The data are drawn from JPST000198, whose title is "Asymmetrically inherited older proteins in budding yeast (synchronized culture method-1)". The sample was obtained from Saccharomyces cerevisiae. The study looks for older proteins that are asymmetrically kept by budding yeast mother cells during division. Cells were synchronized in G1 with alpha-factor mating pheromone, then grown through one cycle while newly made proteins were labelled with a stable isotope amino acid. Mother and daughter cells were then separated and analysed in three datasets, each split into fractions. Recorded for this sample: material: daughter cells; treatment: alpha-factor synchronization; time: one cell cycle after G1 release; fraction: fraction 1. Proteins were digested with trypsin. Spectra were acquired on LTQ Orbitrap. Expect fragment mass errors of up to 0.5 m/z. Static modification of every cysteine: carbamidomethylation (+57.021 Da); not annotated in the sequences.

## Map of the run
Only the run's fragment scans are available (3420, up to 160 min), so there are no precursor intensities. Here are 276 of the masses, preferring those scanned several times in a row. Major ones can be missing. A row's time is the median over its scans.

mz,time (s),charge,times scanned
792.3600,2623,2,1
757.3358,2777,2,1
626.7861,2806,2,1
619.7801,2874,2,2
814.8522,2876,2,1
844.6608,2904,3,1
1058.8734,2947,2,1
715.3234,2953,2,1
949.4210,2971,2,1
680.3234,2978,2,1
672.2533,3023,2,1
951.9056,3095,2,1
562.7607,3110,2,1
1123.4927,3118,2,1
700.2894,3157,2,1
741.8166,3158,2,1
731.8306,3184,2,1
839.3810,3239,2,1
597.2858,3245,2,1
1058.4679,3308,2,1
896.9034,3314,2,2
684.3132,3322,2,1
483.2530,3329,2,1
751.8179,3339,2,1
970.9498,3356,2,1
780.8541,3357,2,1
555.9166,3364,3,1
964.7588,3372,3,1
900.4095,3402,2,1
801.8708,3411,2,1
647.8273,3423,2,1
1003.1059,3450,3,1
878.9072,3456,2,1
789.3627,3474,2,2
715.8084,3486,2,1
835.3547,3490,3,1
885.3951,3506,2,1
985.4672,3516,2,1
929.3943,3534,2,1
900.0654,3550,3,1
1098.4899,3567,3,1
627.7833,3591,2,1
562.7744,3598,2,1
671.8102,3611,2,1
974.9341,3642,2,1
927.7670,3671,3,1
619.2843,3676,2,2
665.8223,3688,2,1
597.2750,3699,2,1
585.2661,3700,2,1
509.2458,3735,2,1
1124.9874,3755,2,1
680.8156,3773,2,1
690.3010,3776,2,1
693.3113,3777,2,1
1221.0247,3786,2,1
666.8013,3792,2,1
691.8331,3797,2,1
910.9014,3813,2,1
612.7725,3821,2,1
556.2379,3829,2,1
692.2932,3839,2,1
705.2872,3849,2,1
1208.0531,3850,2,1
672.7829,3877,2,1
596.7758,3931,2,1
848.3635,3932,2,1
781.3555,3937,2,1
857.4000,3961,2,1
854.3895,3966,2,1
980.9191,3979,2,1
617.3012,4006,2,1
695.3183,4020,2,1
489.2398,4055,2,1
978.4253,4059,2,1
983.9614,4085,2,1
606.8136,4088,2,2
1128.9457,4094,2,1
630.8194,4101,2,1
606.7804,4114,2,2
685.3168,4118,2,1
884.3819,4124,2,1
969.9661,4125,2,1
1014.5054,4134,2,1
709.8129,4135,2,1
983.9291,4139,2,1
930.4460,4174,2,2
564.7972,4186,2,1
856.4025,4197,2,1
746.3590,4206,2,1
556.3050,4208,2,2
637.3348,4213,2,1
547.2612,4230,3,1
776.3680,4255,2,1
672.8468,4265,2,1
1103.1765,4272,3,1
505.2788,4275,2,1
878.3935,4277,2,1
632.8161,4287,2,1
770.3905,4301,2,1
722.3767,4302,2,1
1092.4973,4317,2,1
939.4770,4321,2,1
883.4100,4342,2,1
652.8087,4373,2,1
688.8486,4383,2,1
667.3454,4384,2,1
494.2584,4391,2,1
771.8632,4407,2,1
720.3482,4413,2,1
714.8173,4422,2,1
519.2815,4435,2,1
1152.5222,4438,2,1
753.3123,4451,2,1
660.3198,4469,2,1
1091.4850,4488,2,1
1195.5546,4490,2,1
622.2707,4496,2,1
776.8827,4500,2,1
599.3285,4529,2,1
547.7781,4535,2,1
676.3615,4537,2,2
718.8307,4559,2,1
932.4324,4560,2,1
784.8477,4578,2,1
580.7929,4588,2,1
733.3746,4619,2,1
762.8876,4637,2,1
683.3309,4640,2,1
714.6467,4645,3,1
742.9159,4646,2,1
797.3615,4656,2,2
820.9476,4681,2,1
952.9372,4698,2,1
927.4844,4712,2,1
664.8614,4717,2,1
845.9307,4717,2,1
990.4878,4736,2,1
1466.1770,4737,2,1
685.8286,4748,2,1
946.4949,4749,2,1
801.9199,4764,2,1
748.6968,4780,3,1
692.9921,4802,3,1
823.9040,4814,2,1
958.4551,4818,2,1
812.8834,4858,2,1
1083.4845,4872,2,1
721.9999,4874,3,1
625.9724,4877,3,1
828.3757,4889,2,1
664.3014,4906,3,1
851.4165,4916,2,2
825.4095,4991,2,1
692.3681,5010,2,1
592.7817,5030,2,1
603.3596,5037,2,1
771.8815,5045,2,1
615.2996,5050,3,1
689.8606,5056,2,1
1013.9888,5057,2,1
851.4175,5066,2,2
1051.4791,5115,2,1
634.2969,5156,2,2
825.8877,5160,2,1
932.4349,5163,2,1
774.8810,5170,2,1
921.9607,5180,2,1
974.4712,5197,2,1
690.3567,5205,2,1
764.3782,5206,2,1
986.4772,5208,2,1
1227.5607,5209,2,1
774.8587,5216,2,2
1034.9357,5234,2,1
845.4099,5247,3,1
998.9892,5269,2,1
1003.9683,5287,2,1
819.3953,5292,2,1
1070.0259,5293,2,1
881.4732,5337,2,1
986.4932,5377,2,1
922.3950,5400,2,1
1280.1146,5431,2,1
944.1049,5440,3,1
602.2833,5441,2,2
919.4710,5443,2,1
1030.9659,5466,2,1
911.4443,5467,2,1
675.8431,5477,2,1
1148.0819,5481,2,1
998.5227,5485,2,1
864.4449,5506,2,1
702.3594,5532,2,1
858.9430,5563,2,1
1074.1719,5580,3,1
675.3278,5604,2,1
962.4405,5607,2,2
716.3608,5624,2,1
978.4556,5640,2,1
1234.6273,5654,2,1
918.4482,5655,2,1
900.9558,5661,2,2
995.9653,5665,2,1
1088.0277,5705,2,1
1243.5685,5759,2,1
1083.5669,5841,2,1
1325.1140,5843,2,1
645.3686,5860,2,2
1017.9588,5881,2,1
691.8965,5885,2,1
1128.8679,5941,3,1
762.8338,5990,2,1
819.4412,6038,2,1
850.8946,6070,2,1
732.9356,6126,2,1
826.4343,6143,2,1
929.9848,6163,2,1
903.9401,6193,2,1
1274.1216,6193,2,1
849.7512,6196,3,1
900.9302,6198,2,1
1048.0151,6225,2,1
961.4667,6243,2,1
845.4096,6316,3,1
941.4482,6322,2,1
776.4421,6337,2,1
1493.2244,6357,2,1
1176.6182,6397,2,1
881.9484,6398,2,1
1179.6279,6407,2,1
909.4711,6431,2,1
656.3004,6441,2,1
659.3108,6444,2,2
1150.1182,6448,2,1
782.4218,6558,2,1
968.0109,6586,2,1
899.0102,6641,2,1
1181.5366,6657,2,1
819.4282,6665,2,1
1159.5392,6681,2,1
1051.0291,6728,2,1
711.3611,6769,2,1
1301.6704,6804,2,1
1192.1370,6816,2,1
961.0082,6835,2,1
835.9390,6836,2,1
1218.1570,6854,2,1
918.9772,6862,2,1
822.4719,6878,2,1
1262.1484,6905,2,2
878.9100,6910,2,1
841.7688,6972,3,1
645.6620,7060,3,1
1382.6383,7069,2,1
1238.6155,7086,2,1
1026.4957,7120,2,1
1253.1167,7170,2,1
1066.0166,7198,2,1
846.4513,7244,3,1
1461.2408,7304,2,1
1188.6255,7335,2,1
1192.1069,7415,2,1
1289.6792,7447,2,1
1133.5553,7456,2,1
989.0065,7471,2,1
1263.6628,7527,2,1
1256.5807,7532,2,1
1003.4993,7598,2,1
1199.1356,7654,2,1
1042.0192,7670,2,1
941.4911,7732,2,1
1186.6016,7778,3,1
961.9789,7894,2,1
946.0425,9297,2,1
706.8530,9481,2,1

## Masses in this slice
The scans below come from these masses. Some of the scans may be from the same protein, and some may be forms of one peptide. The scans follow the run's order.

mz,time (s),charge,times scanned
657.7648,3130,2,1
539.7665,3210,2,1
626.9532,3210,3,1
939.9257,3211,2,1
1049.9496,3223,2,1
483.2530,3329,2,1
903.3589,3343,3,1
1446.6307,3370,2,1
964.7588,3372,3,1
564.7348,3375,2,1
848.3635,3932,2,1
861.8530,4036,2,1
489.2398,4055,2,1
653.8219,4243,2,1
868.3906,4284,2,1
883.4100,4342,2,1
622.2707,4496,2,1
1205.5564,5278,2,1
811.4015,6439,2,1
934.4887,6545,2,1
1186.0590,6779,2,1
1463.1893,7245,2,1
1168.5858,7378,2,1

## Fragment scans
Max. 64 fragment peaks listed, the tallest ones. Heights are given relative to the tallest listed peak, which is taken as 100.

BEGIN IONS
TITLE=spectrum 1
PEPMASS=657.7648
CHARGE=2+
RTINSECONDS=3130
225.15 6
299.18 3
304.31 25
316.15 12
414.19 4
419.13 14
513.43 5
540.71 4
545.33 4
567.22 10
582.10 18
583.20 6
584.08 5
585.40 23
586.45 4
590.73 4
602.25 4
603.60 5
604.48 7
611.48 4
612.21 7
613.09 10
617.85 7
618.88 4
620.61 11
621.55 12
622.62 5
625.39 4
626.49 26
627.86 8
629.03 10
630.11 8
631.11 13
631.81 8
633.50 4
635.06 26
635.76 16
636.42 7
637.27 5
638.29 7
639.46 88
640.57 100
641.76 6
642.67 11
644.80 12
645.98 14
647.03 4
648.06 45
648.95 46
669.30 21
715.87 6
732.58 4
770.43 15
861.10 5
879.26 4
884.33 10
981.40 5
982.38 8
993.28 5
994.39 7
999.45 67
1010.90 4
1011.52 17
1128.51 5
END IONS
Candidate peptides: {"WEDNTSYDER": "99%"}
Annotated peaks: 304.31 -> y2; 316.15 -> b2; 419.13 -> y3; 545.33 -> b4; 582.10 -> y4; 583.20 -> y4 13C; 648.95 -> precursor-H2O^2+; 669.30 -> y5; 770.43 -> y6; 879.26 -> b7-NH3; 884.33 -> y7; 981.40 -> y8-H2O; 982.38 -> y8-NH3; 993.28 -> b8-H2O; 994.39 -> b8-NH3; 999.45 -> y8; 1011.52 -> b8; 1128.51 -> y9

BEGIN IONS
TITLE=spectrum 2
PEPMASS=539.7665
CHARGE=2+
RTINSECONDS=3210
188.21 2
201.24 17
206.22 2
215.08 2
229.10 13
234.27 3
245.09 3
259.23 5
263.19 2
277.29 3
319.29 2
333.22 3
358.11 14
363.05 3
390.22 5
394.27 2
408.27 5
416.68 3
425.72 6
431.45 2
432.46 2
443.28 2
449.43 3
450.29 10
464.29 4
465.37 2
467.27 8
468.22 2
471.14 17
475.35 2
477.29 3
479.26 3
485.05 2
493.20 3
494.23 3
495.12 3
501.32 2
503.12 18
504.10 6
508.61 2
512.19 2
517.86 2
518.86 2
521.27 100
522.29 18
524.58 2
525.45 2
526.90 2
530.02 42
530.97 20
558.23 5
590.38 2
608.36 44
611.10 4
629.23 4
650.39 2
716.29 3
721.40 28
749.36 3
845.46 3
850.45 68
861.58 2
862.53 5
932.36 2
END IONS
Candidate peptides: {"DIEISASESK": "99%"}
Annotated peaks: 201.24 -> a2; 229.10 -> b2; 234.27 -> y2; 358.11 -> b3; 363.05 -> y3; 425.72 -> y8^2+; 450.29 -> y4; 471.14 -> b4; 521.27 -> y5; 522.29 -> y5 13C; 558.23 -> b5; 608.36 -> y6; 629.23 -> b6; 716.29 -> b7; 721.40 -> y7; 845.46 -> b8; 850.45 -> y8; 932.36 -> b9

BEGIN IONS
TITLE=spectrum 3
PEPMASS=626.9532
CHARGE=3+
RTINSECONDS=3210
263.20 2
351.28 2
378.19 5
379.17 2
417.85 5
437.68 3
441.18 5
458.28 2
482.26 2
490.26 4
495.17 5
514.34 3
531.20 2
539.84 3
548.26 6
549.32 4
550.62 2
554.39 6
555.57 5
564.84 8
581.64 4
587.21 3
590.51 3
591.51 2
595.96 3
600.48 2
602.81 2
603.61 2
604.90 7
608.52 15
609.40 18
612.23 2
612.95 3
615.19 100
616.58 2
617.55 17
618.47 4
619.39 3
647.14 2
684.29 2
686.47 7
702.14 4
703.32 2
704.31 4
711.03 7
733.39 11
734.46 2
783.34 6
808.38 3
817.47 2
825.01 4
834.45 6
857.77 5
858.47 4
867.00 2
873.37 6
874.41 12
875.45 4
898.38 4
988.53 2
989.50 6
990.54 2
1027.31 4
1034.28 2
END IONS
Candidate peptides: {"ETDIKDVDETNEDEVK": "99%"}
Annotated peaks: 482.26 -> y8^2+; 490.26 -> y4; 539.84 -> y9^2+; 587.21 -> b5; 711.03 -> y12^2+; 733.39 -> y6; 734.46 -> y6 13C; 825.01 -> y14^2+; 834.45 -> y7

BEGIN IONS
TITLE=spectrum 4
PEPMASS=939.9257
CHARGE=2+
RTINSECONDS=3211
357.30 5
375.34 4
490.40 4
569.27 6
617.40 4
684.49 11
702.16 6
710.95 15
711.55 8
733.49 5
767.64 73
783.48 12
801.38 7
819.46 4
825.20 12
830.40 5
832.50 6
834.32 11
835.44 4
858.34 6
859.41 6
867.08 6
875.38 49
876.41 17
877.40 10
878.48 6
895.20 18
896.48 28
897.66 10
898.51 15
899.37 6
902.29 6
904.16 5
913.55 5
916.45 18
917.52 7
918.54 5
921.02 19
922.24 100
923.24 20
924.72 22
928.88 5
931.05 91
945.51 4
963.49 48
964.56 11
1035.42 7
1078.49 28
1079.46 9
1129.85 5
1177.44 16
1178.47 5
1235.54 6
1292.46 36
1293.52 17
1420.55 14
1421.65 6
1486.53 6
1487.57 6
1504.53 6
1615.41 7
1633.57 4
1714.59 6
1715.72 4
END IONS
Same neutral mass as scan 3, in a different charge state and at about the same time. Shared peaks include scan 3's y7, y12^2+ and y14^2+.
Candidate peptides: {"ETDIKDVDETNEDEVK": "99%"}
Annotated peaks: 357.30 -> y3-H2O; 375.34 -> y3; 569.27 -> b5-H2O; 710.95 -> y12^2+; 767.64 -> y13^2+; 801.38 -> b7; 825.20 -> y14^2+; 834.32 -> y7; 835.44 -> y7 13C; 875.38 -> y15^2+; 898.51 -> b8-H2O; 916.45 -> b8; 917.52 -> b8 13C; 931.05 -> precursor-H2O^2+; 945.51 -> y8-H2O; 963.49 -> y8; 964.56 -> y8 13C; 1078.49 -> y9; 1079.46 -> y9 13C; 1177.44 -> y10; 1178.47 -> y10 13C; 1292.46 -> y11; 1293.52 -> y11 13C; 1420.55 -> y12; 1421.65 -> y12 13C; 1486.53 -> b13-H2O; 1504.53 -> b13; 1633.57 -> b14; 1714.59 -> b15-H2O

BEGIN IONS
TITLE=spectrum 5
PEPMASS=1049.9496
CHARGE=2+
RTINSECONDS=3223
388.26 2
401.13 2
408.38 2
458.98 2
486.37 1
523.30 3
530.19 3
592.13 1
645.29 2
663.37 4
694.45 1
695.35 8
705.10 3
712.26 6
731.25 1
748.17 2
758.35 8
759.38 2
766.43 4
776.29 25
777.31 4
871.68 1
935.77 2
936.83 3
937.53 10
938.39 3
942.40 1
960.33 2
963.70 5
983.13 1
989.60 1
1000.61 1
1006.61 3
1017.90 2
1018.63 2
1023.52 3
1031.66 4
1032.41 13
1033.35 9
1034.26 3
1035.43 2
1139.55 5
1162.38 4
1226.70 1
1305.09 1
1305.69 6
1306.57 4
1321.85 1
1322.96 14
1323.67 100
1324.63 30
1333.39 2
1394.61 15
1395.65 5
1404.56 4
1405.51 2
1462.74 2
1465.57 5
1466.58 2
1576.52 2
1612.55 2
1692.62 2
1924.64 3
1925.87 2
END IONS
Candidate peptides: {"IDEEM[Oxidation]AAPSSDGNAGDDNLR[Label:13C(6)]": "99%"}
Annotated peaks: 523.30 -> y4; 695.35 -> y6; 758.35 -> b7-H2O; 759.38 -> b7-H2O 13C; 766.43 -> y7; 776.29 -> b7; 777.31 -> b7 13C; 937.53 -> y9; 938.39 -> y9 13C; 942.40 -> b9-H2O; 1139.55 -> y11; 1162.38 -> b11; 1323.67 -> y13; 1324.63 -> y13 13C; 1333.39 -> b13; 1394.61 -> y14; 1395.65 -> y14 13C; 1404.56 -> b14; 1405.51 -> b14 13C; 1465.57 -> y15; 1466.58 -> y15 13C

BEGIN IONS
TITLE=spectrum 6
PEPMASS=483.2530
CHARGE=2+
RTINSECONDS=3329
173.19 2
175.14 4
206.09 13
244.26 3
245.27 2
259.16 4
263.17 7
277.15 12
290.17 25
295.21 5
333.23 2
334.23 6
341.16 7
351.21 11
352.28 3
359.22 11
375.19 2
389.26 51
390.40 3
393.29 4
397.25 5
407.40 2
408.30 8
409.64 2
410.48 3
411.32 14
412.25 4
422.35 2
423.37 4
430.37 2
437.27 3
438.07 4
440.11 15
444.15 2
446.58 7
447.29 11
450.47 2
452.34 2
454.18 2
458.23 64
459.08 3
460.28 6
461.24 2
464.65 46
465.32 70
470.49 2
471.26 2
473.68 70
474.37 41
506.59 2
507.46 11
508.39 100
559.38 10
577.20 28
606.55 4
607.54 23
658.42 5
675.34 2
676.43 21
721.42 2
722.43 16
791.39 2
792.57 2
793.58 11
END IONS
Candidate peptides: {"GDADVLVDR[Label:13C(6)]": "90%"}
Annotated peaks: 173.19 -> b2; 244.26 -> b3; 341.16 -> b4-H2O; 359.22 -> b4; 458.23 -> b5; 459.08 -> b5 13C; 474.37 -> precursor-H2O^2+; 508.39 -> y4; 607.54 -> y5; 722.43 -> y6; 793.58 -> y7

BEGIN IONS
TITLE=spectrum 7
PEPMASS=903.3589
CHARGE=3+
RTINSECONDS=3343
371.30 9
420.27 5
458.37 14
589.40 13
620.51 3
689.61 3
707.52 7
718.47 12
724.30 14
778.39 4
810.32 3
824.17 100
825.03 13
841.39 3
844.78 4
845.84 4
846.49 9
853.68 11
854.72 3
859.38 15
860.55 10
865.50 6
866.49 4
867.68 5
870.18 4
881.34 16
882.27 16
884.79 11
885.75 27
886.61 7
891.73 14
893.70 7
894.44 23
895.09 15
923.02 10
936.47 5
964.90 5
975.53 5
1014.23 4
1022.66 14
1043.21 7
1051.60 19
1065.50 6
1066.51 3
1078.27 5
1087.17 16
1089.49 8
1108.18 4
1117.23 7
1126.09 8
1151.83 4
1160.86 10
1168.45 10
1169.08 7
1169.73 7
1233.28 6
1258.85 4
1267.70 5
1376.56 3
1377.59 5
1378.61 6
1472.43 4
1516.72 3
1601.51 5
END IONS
Candidate peptides: {"ENEYEDNGEHDSAENEQEMSPVR": "99%"}
Annotated peaks: 371.30 -> y3; 458.37 -> y4; 589.40 -> y5; 718.47 -> y6; 810.32 -> b14^2+; 846.49 -> y7; 894.44 -> b7; 923.02 -> b16-H2O^2+; 964.90 -> y17^2+; 975.53 -> y8; 1022.66 -> y18^2+; 1051.60 -> b18-H2O^2+; 1087.17 -> y19^2+; 1089.49 -> y9; 1126.09 -> b19^2+; 1168.45 -> y20^2+; 1169.73 -> b20^2+; 1233.28 -> y21^2+; 1267.70 -> b22^2+; 1376.56 -> y12

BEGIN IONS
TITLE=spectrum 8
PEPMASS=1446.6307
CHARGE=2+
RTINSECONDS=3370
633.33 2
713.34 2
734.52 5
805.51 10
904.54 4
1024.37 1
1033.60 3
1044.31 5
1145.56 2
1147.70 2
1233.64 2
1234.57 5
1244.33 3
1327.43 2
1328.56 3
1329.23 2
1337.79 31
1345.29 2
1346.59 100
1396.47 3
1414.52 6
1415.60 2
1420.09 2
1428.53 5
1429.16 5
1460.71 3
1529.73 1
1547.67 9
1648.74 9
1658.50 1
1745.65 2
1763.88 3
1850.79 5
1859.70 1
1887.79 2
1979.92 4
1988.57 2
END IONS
Candidate peptides: {"TVPEQENDESDTSPESNEVATNTAATR": "99%"}
Annotated peaks: 633.33 -> y6; 734.52 -> y7; 805.51 -> y8; 904.54 -> y9; 1024.37 -> b9-H2O; 1033.60 -> y10; 1147.70 -> y11; 1233.64 -> y23^2+; 1234.57 -> y12; 1244.33 -> b11; 1328.56 -> b12-NH3; 1337.79 -> y25-H2O^2+; 1346.59 -> y25^2+; 1396.47 -> y26^2+; 1414.52 -> b13-H2O; 1460.71 -> y14; 1547.67 -> y15; 1648.74 -> y16; 1763.88 -> y17; 1850.79 -> y18; 1859.70 -> b17; 1979.92 -> y19

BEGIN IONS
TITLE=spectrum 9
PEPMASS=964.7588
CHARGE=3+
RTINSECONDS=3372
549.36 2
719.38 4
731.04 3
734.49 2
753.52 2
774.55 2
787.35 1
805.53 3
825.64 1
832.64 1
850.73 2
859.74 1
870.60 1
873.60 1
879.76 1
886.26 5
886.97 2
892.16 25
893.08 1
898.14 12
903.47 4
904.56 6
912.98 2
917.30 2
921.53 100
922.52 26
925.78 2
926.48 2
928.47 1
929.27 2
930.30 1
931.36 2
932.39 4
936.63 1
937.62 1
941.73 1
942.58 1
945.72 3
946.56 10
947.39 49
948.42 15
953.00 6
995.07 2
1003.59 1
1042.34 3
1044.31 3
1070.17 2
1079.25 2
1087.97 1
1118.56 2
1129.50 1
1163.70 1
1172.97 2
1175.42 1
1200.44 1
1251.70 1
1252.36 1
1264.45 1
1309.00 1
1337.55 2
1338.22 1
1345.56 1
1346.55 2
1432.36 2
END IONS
The same neutral mass as scan 8, in a different charge state and at about the same time. Shared peaks include scan 8's y7, y8 and y9.
Candidate peptides: {"TVPEQENDESDTSPESNEVATNTAATR": "90%"}
Annotated peaks: 731.04 -> y14^2+; 734.49 -> y7; 805.53 -> y8; 904.56 -> y9; 921.53 -> b17-H2O^2+; 1042.34 -> b9

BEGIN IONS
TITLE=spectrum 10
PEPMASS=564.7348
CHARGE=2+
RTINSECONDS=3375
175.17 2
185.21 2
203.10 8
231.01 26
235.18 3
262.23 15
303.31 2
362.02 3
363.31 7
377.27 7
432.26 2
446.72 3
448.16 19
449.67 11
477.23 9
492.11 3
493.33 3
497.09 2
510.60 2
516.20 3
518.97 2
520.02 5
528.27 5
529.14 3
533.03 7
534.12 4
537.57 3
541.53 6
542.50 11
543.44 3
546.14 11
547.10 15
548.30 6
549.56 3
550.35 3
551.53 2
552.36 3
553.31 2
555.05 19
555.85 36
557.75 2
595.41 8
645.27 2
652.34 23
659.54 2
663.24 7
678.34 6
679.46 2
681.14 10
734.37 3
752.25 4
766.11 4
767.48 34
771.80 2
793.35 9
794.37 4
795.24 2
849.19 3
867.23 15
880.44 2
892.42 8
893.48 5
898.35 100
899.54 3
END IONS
Candidate peptides: {"TEMDGFADSR": "99%"}
Annotated peaks: 175.17 -> y1; 203.10 -> a2; 231.01 -> b2; 262.23 -> y2; 362.02 -> b3; 377.27 -> y3; 448.16 -> y4; 449.67 -> y8^2+; 477.23 -> b4; 516.20 -> b5-H2O; 555.85 -> precursor-H2O^2+; 595.41 -> y5; 652.34 -> y6; 663.24 -> b6-H2O; 681.14 -> b6; 734.37 -> b7-H2O; 752.25 -> b7; 767.48 -> y7; 849.19 -> b8-H2O; 867.23 -> b8; 880.44 -> y8-H2O; 898.35 -> y8; 899.54 -> y8 13C

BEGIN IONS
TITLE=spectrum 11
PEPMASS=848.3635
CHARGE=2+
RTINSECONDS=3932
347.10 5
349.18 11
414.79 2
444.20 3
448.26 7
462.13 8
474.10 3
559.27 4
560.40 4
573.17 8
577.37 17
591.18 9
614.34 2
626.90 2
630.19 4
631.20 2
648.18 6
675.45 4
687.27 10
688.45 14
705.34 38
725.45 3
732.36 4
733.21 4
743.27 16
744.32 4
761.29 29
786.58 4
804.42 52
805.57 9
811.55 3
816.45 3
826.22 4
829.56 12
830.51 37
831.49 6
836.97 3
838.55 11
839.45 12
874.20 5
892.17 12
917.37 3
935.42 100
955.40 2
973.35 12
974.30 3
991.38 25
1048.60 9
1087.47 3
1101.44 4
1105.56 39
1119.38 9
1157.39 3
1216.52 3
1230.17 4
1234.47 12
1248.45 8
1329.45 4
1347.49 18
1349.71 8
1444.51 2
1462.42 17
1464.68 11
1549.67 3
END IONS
Candidate peptides: {"CADDEGIMVQEVDSK": "99%"}
Annotated peaks: 347.10 -> b3; 349.18 -> y3; 444.20 -> b4-H2O; 448.26 -> y4; 462.13 -> b4; 559.27 -> y5-H2O; 573.17 -> b5-H2O; 577.37 -> y5; 591.18 -> b5; 630.19 -> b6-H2O; 648.18 -> b6; 675.45 -> y12^2+; 687.27 -> y6-H2O; 705.34 -> y6; 743.27 -> b7-H2O; 744.32 -> b7-H2O 13C; 761.29 -> b7; 804.42 -> y7; 805.57 -> y7 13C; 839.45 -> precursor-H2O^2+; 892.17 -> b8; 917.37 -> y8-H2O; 935.42 -> y8; 973.35 -> b9-H2O; 974.30 -> b9-H2O 13C; 991.38 -> b9; 1048.60 -> y9; 1087.47 -> y10-H2O; 1101.44 -> b10-H2O; 1105.56 -> y10; 1119.38 -> b10; 1216.52 -> y11-H2O; 1234.47 -> y11; 1248.45 -> b11; 1329.45 -> b12-H2O; 1347.49 -> b12; 1349.71 -> y12; 1444.51 -> b13-H2O; 1464.68 -> y13; 1549.67 -> b14

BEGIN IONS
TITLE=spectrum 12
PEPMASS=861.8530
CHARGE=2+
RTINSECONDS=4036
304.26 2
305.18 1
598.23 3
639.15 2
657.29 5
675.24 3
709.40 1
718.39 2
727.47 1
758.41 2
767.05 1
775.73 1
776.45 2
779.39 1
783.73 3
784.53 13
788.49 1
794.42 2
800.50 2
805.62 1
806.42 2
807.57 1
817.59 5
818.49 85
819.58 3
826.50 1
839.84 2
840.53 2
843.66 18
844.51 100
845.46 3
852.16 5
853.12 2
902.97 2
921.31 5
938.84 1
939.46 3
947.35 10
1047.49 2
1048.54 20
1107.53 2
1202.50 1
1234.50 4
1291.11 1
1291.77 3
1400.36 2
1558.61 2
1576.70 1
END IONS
Candidate peptides: {"GDDGSGWTYGECDGLK[Label:13C(6)]": "99%"}
Annotated peaks: 598.23 -> y5; 657.29 -> b7-H2O; 675.24 -> b7; 718.39 -> y13^2+; 758.41 -> b8-H2O; 784.53 -> y7; 921.31 -> b9-H2O; 939.46 -> b9; 947.35 -> y8; 1048.54 -> y9; 1234.50 -> y10; 1291.77 -> y11; 1400.36 -> b13

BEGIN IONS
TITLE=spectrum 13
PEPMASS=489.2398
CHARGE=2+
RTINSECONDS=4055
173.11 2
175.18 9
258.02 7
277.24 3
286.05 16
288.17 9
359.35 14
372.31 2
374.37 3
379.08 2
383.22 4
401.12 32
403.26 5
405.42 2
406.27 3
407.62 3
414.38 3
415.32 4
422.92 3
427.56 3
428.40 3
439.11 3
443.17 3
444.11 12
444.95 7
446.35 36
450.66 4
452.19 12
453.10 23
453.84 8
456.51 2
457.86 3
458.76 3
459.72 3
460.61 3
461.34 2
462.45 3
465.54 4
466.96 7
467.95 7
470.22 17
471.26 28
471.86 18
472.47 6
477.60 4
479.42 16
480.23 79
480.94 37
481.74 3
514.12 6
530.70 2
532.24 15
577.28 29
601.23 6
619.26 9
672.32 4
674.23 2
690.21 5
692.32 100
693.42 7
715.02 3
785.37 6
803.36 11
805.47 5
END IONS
Candidate peptides: {"DGLDMSAIR": "99%"}
Annotated peaks: 173.11 -> b2; 175.18 -> y1; 286.05 -> b3; 288.17 -> y2; 359.35 -> y3; 383.22 -> b4-H2O; 401.12 -> b4; 446.35 -> y4; 480.23 -> precursor-H2O^2+; 514.12 -> b5-H2O; 532.24 -> b5; 577.28 -> y5; 601.23 -> b6-H2O; 619.26 -> b6; 672.32 -> b7-H2O; 674.23 -> y6-H2O; 690.21 -> b7; 692.32 -> y6; 693.42 -> y6 13C; 785.37 -> b8-H2O; 803.36 -> b8; 805.47 -> y7

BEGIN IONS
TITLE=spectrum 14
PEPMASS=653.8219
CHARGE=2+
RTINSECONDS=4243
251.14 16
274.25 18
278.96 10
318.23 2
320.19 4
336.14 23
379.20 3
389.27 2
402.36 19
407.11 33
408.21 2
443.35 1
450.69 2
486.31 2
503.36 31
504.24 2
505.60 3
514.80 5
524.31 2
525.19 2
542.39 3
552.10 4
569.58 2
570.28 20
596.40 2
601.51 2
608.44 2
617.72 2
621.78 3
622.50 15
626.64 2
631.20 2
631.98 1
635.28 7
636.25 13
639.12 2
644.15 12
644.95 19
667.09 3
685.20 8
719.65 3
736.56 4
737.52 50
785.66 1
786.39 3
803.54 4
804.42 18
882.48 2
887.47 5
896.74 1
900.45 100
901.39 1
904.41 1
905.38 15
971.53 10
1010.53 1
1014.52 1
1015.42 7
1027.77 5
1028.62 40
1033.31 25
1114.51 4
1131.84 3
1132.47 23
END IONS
Candidate peptides: {"DYGAYDLTQVR[Label:13C(6)]": "98%"}
Annotated peaks: 251.14 -> a2; 278.96 -> b2; 336.14 -> b3; 379.20 -> a4; 407.11 -> b4; 514.80 -> y9^2+; 552.10 -> b5-H2O; 570.28 -> b5; 596.40 -> y10^2+; 622.50 -> y5; 644.95 -> precursor-H2O^2+; 667.09 -> b6-H2O; 685.20 -> b6; 737.52 -> y6; 882.48 -> y7-H2O; 900.45 -> y7; 901.39 -> y7 13C; 971.53 -> y8; 1028.62 -> y9

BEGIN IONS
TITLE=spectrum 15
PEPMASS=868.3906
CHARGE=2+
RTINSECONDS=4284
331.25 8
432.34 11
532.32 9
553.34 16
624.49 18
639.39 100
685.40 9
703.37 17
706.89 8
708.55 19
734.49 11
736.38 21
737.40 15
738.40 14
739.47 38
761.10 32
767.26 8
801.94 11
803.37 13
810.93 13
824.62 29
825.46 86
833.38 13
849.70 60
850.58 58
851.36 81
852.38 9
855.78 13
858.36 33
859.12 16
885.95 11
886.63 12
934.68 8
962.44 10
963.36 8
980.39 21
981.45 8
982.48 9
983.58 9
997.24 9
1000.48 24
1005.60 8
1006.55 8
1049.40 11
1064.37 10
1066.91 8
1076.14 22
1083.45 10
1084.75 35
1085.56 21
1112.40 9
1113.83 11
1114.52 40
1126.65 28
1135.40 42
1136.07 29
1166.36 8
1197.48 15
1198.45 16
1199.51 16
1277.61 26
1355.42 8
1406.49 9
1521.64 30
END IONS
Candidate peptides: {"EDESALEEETILDDK": "60%"}
Annotated peaks: 532.32 -> b5; 833.38 -> y7; 962.44 -> y8

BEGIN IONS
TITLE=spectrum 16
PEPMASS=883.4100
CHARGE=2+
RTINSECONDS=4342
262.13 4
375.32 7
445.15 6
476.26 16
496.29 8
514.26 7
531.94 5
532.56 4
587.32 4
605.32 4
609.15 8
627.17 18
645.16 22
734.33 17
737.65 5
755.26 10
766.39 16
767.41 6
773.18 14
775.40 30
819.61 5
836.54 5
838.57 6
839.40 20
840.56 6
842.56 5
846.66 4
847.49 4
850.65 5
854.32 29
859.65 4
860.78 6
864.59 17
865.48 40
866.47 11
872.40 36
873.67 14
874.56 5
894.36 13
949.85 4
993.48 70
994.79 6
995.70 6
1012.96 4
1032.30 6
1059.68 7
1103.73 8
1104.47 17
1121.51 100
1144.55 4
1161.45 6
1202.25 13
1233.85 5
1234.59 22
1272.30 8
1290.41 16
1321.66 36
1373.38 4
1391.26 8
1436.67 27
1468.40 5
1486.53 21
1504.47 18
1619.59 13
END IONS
Candidate peptides: {"SEIDSLQVCEETIDK": "99%"}
Annotated peaks: 262.13 -> y2; 375.32 -> y3; 445.15 -> b4; 476.26 -> y4; 514.26 -> b5-H2O; 587.32 -> y5-H2O; 605.32 -> y5; 627.17 -> b6-H2O; 645.16 -> b6; 734.33 -> y6; 755.26 -> b7-H2O; 766.39 -> y13-H2O^2+; 775.40 -> y13^2+; 854.32 -> b8-H2O; 872.40 -> b8; 894.36 -> y7; 993.48 -> y8; 1032.30 -> b9; 1104.47 -> y9-NH3; 1121.51 -> y9; 1144.55 -> b10-NH3; 1161.45 -> b10; 1234.59 -> y10; 1290.41 -> b11; 1321.66 -> y11; 1436.67 -> y12; 1486.53 -> b13-H2O; 1619.59 -> b14

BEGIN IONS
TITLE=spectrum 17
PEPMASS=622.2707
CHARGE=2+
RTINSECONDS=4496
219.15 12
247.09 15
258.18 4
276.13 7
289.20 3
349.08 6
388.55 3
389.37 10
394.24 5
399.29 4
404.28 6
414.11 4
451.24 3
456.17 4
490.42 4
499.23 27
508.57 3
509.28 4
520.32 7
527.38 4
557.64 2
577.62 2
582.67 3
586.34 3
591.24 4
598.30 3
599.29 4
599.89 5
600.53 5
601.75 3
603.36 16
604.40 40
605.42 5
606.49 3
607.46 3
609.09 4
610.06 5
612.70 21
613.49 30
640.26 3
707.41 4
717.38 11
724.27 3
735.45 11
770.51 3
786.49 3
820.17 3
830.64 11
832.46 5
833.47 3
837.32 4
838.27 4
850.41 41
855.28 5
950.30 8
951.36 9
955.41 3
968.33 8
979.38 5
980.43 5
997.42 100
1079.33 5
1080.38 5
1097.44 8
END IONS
Candidate peptides: {"DMFDNTMIEK": "99%"}
Annotated peaks: 219.15 -> a2; 247.09 -> b2; 258.18 -> y2-H2O; 276.13 -> y2; 389.37 -> y3; 394.24 -> b3; 499.23 -> y8^2+; 509.28 -> b4; 520.32 -> y4; 603.36 -> y5-H2O; 604.40 -> y5-NH3; 605.42 -> y5-NH3 13C; 613.49 -> precursor-H2O^2+; 717.38 -> y6-H2O; 724.27 -> b6; 735.45 -> y6; 832.46 -> y7-H2O; 837.32 -> b7-H2O; 838.27 -> b7-NH3; 850.41 -> y7; 855.28 -> b7; 950.30 -> b8-H2O; 951.36 -> b8-NH3; 968.33 -> b8; 979.38 -> y8-H2O; 980.43 -> y8-NH3; 997.42 -> y8; 1079.33 -> b9-H2O; 1080.38 -> b9-NH3; 1097.44 -> b9

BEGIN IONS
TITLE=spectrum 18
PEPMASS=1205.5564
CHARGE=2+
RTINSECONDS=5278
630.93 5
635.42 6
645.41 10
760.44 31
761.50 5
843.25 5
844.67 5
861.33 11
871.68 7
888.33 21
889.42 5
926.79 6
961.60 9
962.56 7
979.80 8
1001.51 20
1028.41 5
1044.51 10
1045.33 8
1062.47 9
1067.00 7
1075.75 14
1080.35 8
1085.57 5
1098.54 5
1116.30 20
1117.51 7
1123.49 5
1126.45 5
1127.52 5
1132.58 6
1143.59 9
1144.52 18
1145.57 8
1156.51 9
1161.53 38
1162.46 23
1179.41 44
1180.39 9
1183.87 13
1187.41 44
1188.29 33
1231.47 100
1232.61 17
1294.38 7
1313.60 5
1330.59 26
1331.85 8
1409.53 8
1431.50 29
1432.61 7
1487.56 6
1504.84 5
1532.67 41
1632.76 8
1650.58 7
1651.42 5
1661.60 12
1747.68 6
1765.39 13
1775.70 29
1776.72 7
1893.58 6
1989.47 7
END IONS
Candidate peptides: {"FLNMENETTVDDLQDQLQEK": "99%"}
Annotated peaks: 635.42 -> b5; 645.41 -> y5; 760.44 -> y6; 761.50 -> y6 13C; 861.33 -> b7-NH3; 888.33 -> y7; 889.42 -> y7 13C; 1001.51 -> y8; 1062.47 -> b9-H2O; 1075.75 -> y18^2+; 1080.35 -> b9; 1098.54 -> y9-H2O; 1116.30 -> y9; 1161.53 -> b10-H2O; 1179.41 -> b10; 1180.39 -> b10 13C; 1231.47 -> y10; 1232.61 -> y10 13C; 1294.38 -> b11; 1313.60 -> y11-NH3; 1330.59 -> y11; 1409.53 -> b12; 1431.50 -> y12; 1432.61 -> y12 13C; 1532.67 -> y13; 1632.76 -> b14-H2O; 1650.58 -> b14; 1651.42 -> b14 13C; 1661.60 -> y14; 1747.68 -> b15-H2O; 1775.70 -> y15; 1776.72 -> y15 13C; 1893.58 -> b16

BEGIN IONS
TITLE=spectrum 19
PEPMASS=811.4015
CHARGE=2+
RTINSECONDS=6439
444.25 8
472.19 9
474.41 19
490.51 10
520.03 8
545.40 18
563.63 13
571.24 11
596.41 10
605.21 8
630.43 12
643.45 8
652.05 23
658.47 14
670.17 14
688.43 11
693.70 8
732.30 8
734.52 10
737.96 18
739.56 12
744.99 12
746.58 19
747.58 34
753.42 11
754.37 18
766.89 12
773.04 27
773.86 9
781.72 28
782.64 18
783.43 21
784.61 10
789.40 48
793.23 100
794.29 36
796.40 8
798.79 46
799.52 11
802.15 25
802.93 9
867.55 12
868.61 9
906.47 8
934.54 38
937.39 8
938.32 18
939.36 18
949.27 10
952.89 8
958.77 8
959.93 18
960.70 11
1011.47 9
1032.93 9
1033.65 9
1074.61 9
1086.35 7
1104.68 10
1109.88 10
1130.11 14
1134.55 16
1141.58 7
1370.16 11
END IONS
Candidate peptides: {"EDDQTVEFLADVLK": "99%"}
Annotated peaks: 474.41 -> y4; 545.40 -> y5; 571.24 -> b5-H2O; 658.47 -> y6; 688.43 -> b6; 789.40 -> a7; 934.54 -> y8; 1033.65 -> y9; 1134.55 -> y10

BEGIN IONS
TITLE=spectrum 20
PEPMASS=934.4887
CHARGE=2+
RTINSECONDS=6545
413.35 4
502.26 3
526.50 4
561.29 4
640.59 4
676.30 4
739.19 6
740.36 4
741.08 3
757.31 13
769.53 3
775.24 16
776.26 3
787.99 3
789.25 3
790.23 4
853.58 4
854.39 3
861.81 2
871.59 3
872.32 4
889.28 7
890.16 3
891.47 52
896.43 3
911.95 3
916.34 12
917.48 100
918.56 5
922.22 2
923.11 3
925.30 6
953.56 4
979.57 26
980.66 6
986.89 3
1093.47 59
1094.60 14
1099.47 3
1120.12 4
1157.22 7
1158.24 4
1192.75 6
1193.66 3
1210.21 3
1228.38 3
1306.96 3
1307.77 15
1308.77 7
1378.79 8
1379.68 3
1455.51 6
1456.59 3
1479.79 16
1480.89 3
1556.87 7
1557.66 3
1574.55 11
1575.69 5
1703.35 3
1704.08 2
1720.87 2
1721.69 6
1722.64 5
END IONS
Candidate peptides: {"DSSVTADVNPIENILFK[Label:13C(6)]": "99%"}
Annotated peaks: 413.35 -> y3; 526.50 -> y4; 561.29 -> b6; 676.30 -> b7; 757.31 -> b8-H2O; 769.53 -> y6; 775.24 -> b8; 776.26 -> b8 13C; 872.32 -> b9-NH3; 889.28 -> b9; 890.16 -> b9 13C; 979.57 -> y8; 980.66 -> y8 13C; 1093.47 -> y9; 1094.60 -> y9 13C; 1099.47 -> b11; 1192.75 -> y10; 1193.66 -> y10 13C; 1228.38 -> b12; 1307.77 -> y11; 1308.77 -> y11 13C; 1378.79 -> y12; 1379.68 -> y12 13C; 1455.51 -> b14; 1456.59 -> b14 13C; 1479.79 -> y13; 1480.89 -> y13 13C

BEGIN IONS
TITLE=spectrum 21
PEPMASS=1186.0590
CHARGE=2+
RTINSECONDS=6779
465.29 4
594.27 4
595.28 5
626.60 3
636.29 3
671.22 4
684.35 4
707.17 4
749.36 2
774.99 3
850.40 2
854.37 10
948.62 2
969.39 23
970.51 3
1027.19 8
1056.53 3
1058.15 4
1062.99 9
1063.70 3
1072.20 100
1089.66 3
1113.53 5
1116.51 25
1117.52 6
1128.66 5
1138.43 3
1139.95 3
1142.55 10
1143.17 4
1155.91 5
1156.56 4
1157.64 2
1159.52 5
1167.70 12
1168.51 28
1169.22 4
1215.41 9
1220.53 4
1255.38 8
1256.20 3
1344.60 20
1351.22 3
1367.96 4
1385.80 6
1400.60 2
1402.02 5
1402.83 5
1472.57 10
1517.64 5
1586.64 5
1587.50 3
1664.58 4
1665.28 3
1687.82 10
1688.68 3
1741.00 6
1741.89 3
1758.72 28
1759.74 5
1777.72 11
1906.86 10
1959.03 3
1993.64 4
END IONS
Candidate peptides: {"DLPSSIATNQEVFDFLESCAK": "99%"}
Annotated peaks: 465.29 -> y4; 594.27 -> y5; 595.28 -> b6-H2O; 684.35 -> b7; 707.17 -> y6; 854.37 -> y7; 969.39 -> y8; 970.51 -> y8 13C; 1027.19 -> b10; 1062.99 -> y19-H2O^2+; 1072.20 -> y19^2+; 1116.51 -> y9; 1117.52 -> y9 13C; 1138.43 -> b11-H2O; 1156.56 -> b11; 1157.64 -> b11 13C; 1215.41 -> y10; 1255.38 -> b12; 1256.20 -> b12 13C; 1344.60 -> y11; 1385.80 -> b13-NH3; 1472.57 -> y12; 1517.64 -> b14; 1586.64 -> y13; 1587.50 -> y13 13C; 1664.58 -> b15; 1687.82 -> y14; 1688.68 -> y14 13C; 1758.72 -> y15; 1777.72 -> b16; 1906.86 -> b17; 1959.03 -> y17

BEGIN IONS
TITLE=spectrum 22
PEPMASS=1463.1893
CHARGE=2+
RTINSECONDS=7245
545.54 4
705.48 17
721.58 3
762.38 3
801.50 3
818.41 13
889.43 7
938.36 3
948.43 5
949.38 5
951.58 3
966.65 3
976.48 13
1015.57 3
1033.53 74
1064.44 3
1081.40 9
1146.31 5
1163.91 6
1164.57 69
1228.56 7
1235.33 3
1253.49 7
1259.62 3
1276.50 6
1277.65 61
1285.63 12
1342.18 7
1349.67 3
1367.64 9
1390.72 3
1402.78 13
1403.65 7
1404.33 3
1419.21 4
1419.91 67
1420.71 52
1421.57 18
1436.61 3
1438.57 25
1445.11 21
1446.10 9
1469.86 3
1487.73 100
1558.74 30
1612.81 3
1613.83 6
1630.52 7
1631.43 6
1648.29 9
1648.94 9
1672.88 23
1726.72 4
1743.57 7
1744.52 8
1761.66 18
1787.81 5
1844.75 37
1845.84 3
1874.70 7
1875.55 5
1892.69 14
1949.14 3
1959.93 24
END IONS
Candidate peptides: {"ELLNEYGFDGDNAPIIMGSALCALEGR": "99%"}
Annotated peaks: 705.48 -> y6; 762.38 -> b6; 818.41 -> y7; 889.43 -> y8; 938.36 -> a8; 948.43 -> b8-H2O; 976.48 -> y9; 1015.57 -> y10-H2O; 1033.53 -> y10; 1064.44 -> b9-NH3; 1081.40 -> b9; 1164.57 -> y11; 1228.56 -> y23^2+; 1253.49 -> b11; 1259.62 -> y12-H2O; 1277.65 -> y12; 1285.63 -> y24^2+; 1342.18 -> y25^2+; 1349.67 -> b12-H2O; 1367.64 -> b12; 1390.72 -> y13; 1438.57 -> b13; 1469.86 -> y14-H2O; 1487.73 -> y14; 1558.74 -> y15; 1648.94 -> b15; 1672.88 -> y16; 1761.66 -> b16; 1787.81 -> y17; 1844.75 -> y18; 1845.84 -> y18 13C; 1892.69 -> b17; 1959.93 -> y19

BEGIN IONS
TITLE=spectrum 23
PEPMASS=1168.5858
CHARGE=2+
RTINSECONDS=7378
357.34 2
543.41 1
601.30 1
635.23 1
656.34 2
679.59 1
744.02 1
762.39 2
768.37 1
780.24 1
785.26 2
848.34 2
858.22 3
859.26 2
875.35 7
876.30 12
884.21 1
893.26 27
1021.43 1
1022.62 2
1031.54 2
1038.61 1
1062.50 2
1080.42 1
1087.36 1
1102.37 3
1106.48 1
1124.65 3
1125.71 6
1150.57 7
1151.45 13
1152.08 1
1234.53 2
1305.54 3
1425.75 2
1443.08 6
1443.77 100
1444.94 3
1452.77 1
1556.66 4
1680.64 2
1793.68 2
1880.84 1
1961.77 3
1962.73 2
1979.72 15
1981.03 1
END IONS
Candidate peptides: {"DFNCDQIPPFAFEVLSVPLK": "99%"}
Annotated peaks: 656.34 -> y6; 875.35 -> b7-H2O; 876.30 -> b7-NH3; 893.26 -> b7; 1031.54 -> y9; 1234.53 -> b10; 1305.54 -> b11; 1443.77 -> y13; 1444.94 -> y13 13C; 1556.66 -> y14; 1680.64 -> b14; 1880.84 -> b16; 1961.77 -> b17-H2O; 1979.72 -> b17

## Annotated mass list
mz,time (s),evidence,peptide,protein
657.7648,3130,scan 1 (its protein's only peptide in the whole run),WEDNTSYDER,GLE1 (rests on one peptide)
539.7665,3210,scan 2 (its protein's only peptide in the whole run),DIEISASESK,RRP45 (rests on one peptide)
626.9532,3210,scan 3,ETDIKDVDETNEDEVK,SKI3
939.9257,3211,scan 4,ETDIKDVDETNEDEVK,SKI3
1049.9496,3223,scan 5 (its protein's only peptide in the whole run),IDEEM[Oxidation]AAPSSDGNAGDDNLR[Label:13C(6)],YPQ1 (rests on one peptide)
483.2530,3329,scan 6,GDADVLVDR[Label:13C(6)],SRP72
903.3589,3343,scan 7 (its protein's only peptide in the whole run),ENEYEDNGEHDSAENEQEMSPVR,SHS1 (rests on one peptide)
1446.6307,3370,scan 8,TVPEQENDESDTSPESNEVATNTAATR,UTP22
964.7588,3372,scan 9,TVPEQENDESDTSPESNEVATNTAATR,UTP22
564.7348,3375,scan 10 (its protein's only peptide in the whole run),TEMDGFADSR,UBX5 (rests on one peptide)
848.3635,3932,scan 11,CADDEGIMVQEVDSK,TSR1
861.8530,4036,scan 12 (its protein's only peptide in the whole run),GDDGSGWTYGECDGLK[Label:13C(6)],BZZ1 (rests on one peptide)
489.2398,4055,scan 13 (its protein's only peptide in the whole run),DGLDMSAIR,KIN28 (rests on one peptide)
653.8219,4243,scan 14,DYGAYDLTQVR[Label:13C(6)],ABP140
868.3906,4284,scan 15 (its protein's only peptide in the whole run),EDESALEEETILDDK (uncertain),"JIP3, if the peptide is right (rests on one peptide)"
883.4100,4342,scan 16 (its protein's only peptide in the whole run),SEIDSLQVCEETIDK,RKM4 (rests on one peptide)
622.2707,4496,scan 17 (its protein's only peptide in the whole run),DMFDNTMIEK,TEX1 (rests on one peptide)
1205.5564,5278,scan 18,FLNMENETTVDDLQDQLQEK,BUG1
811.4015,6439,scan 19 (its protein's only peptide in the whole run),EDDQTVEFLADVLK,RIM11 (rests on one peptide)
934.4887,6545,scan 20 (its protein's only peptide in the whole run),DSSVTADVNPIENILFK[Label:13C(6)],BEM4 (rests on one peptide)
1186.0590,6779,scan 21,DLPSSIATNQEVFDFLESCAK,ACO2
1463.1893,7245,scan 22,ELLNEYGFDGDNAPIIMGSALCALEGR,TUF1
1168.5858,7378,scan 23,DFNCDQIPPFAFEVLSVPLK,UBP15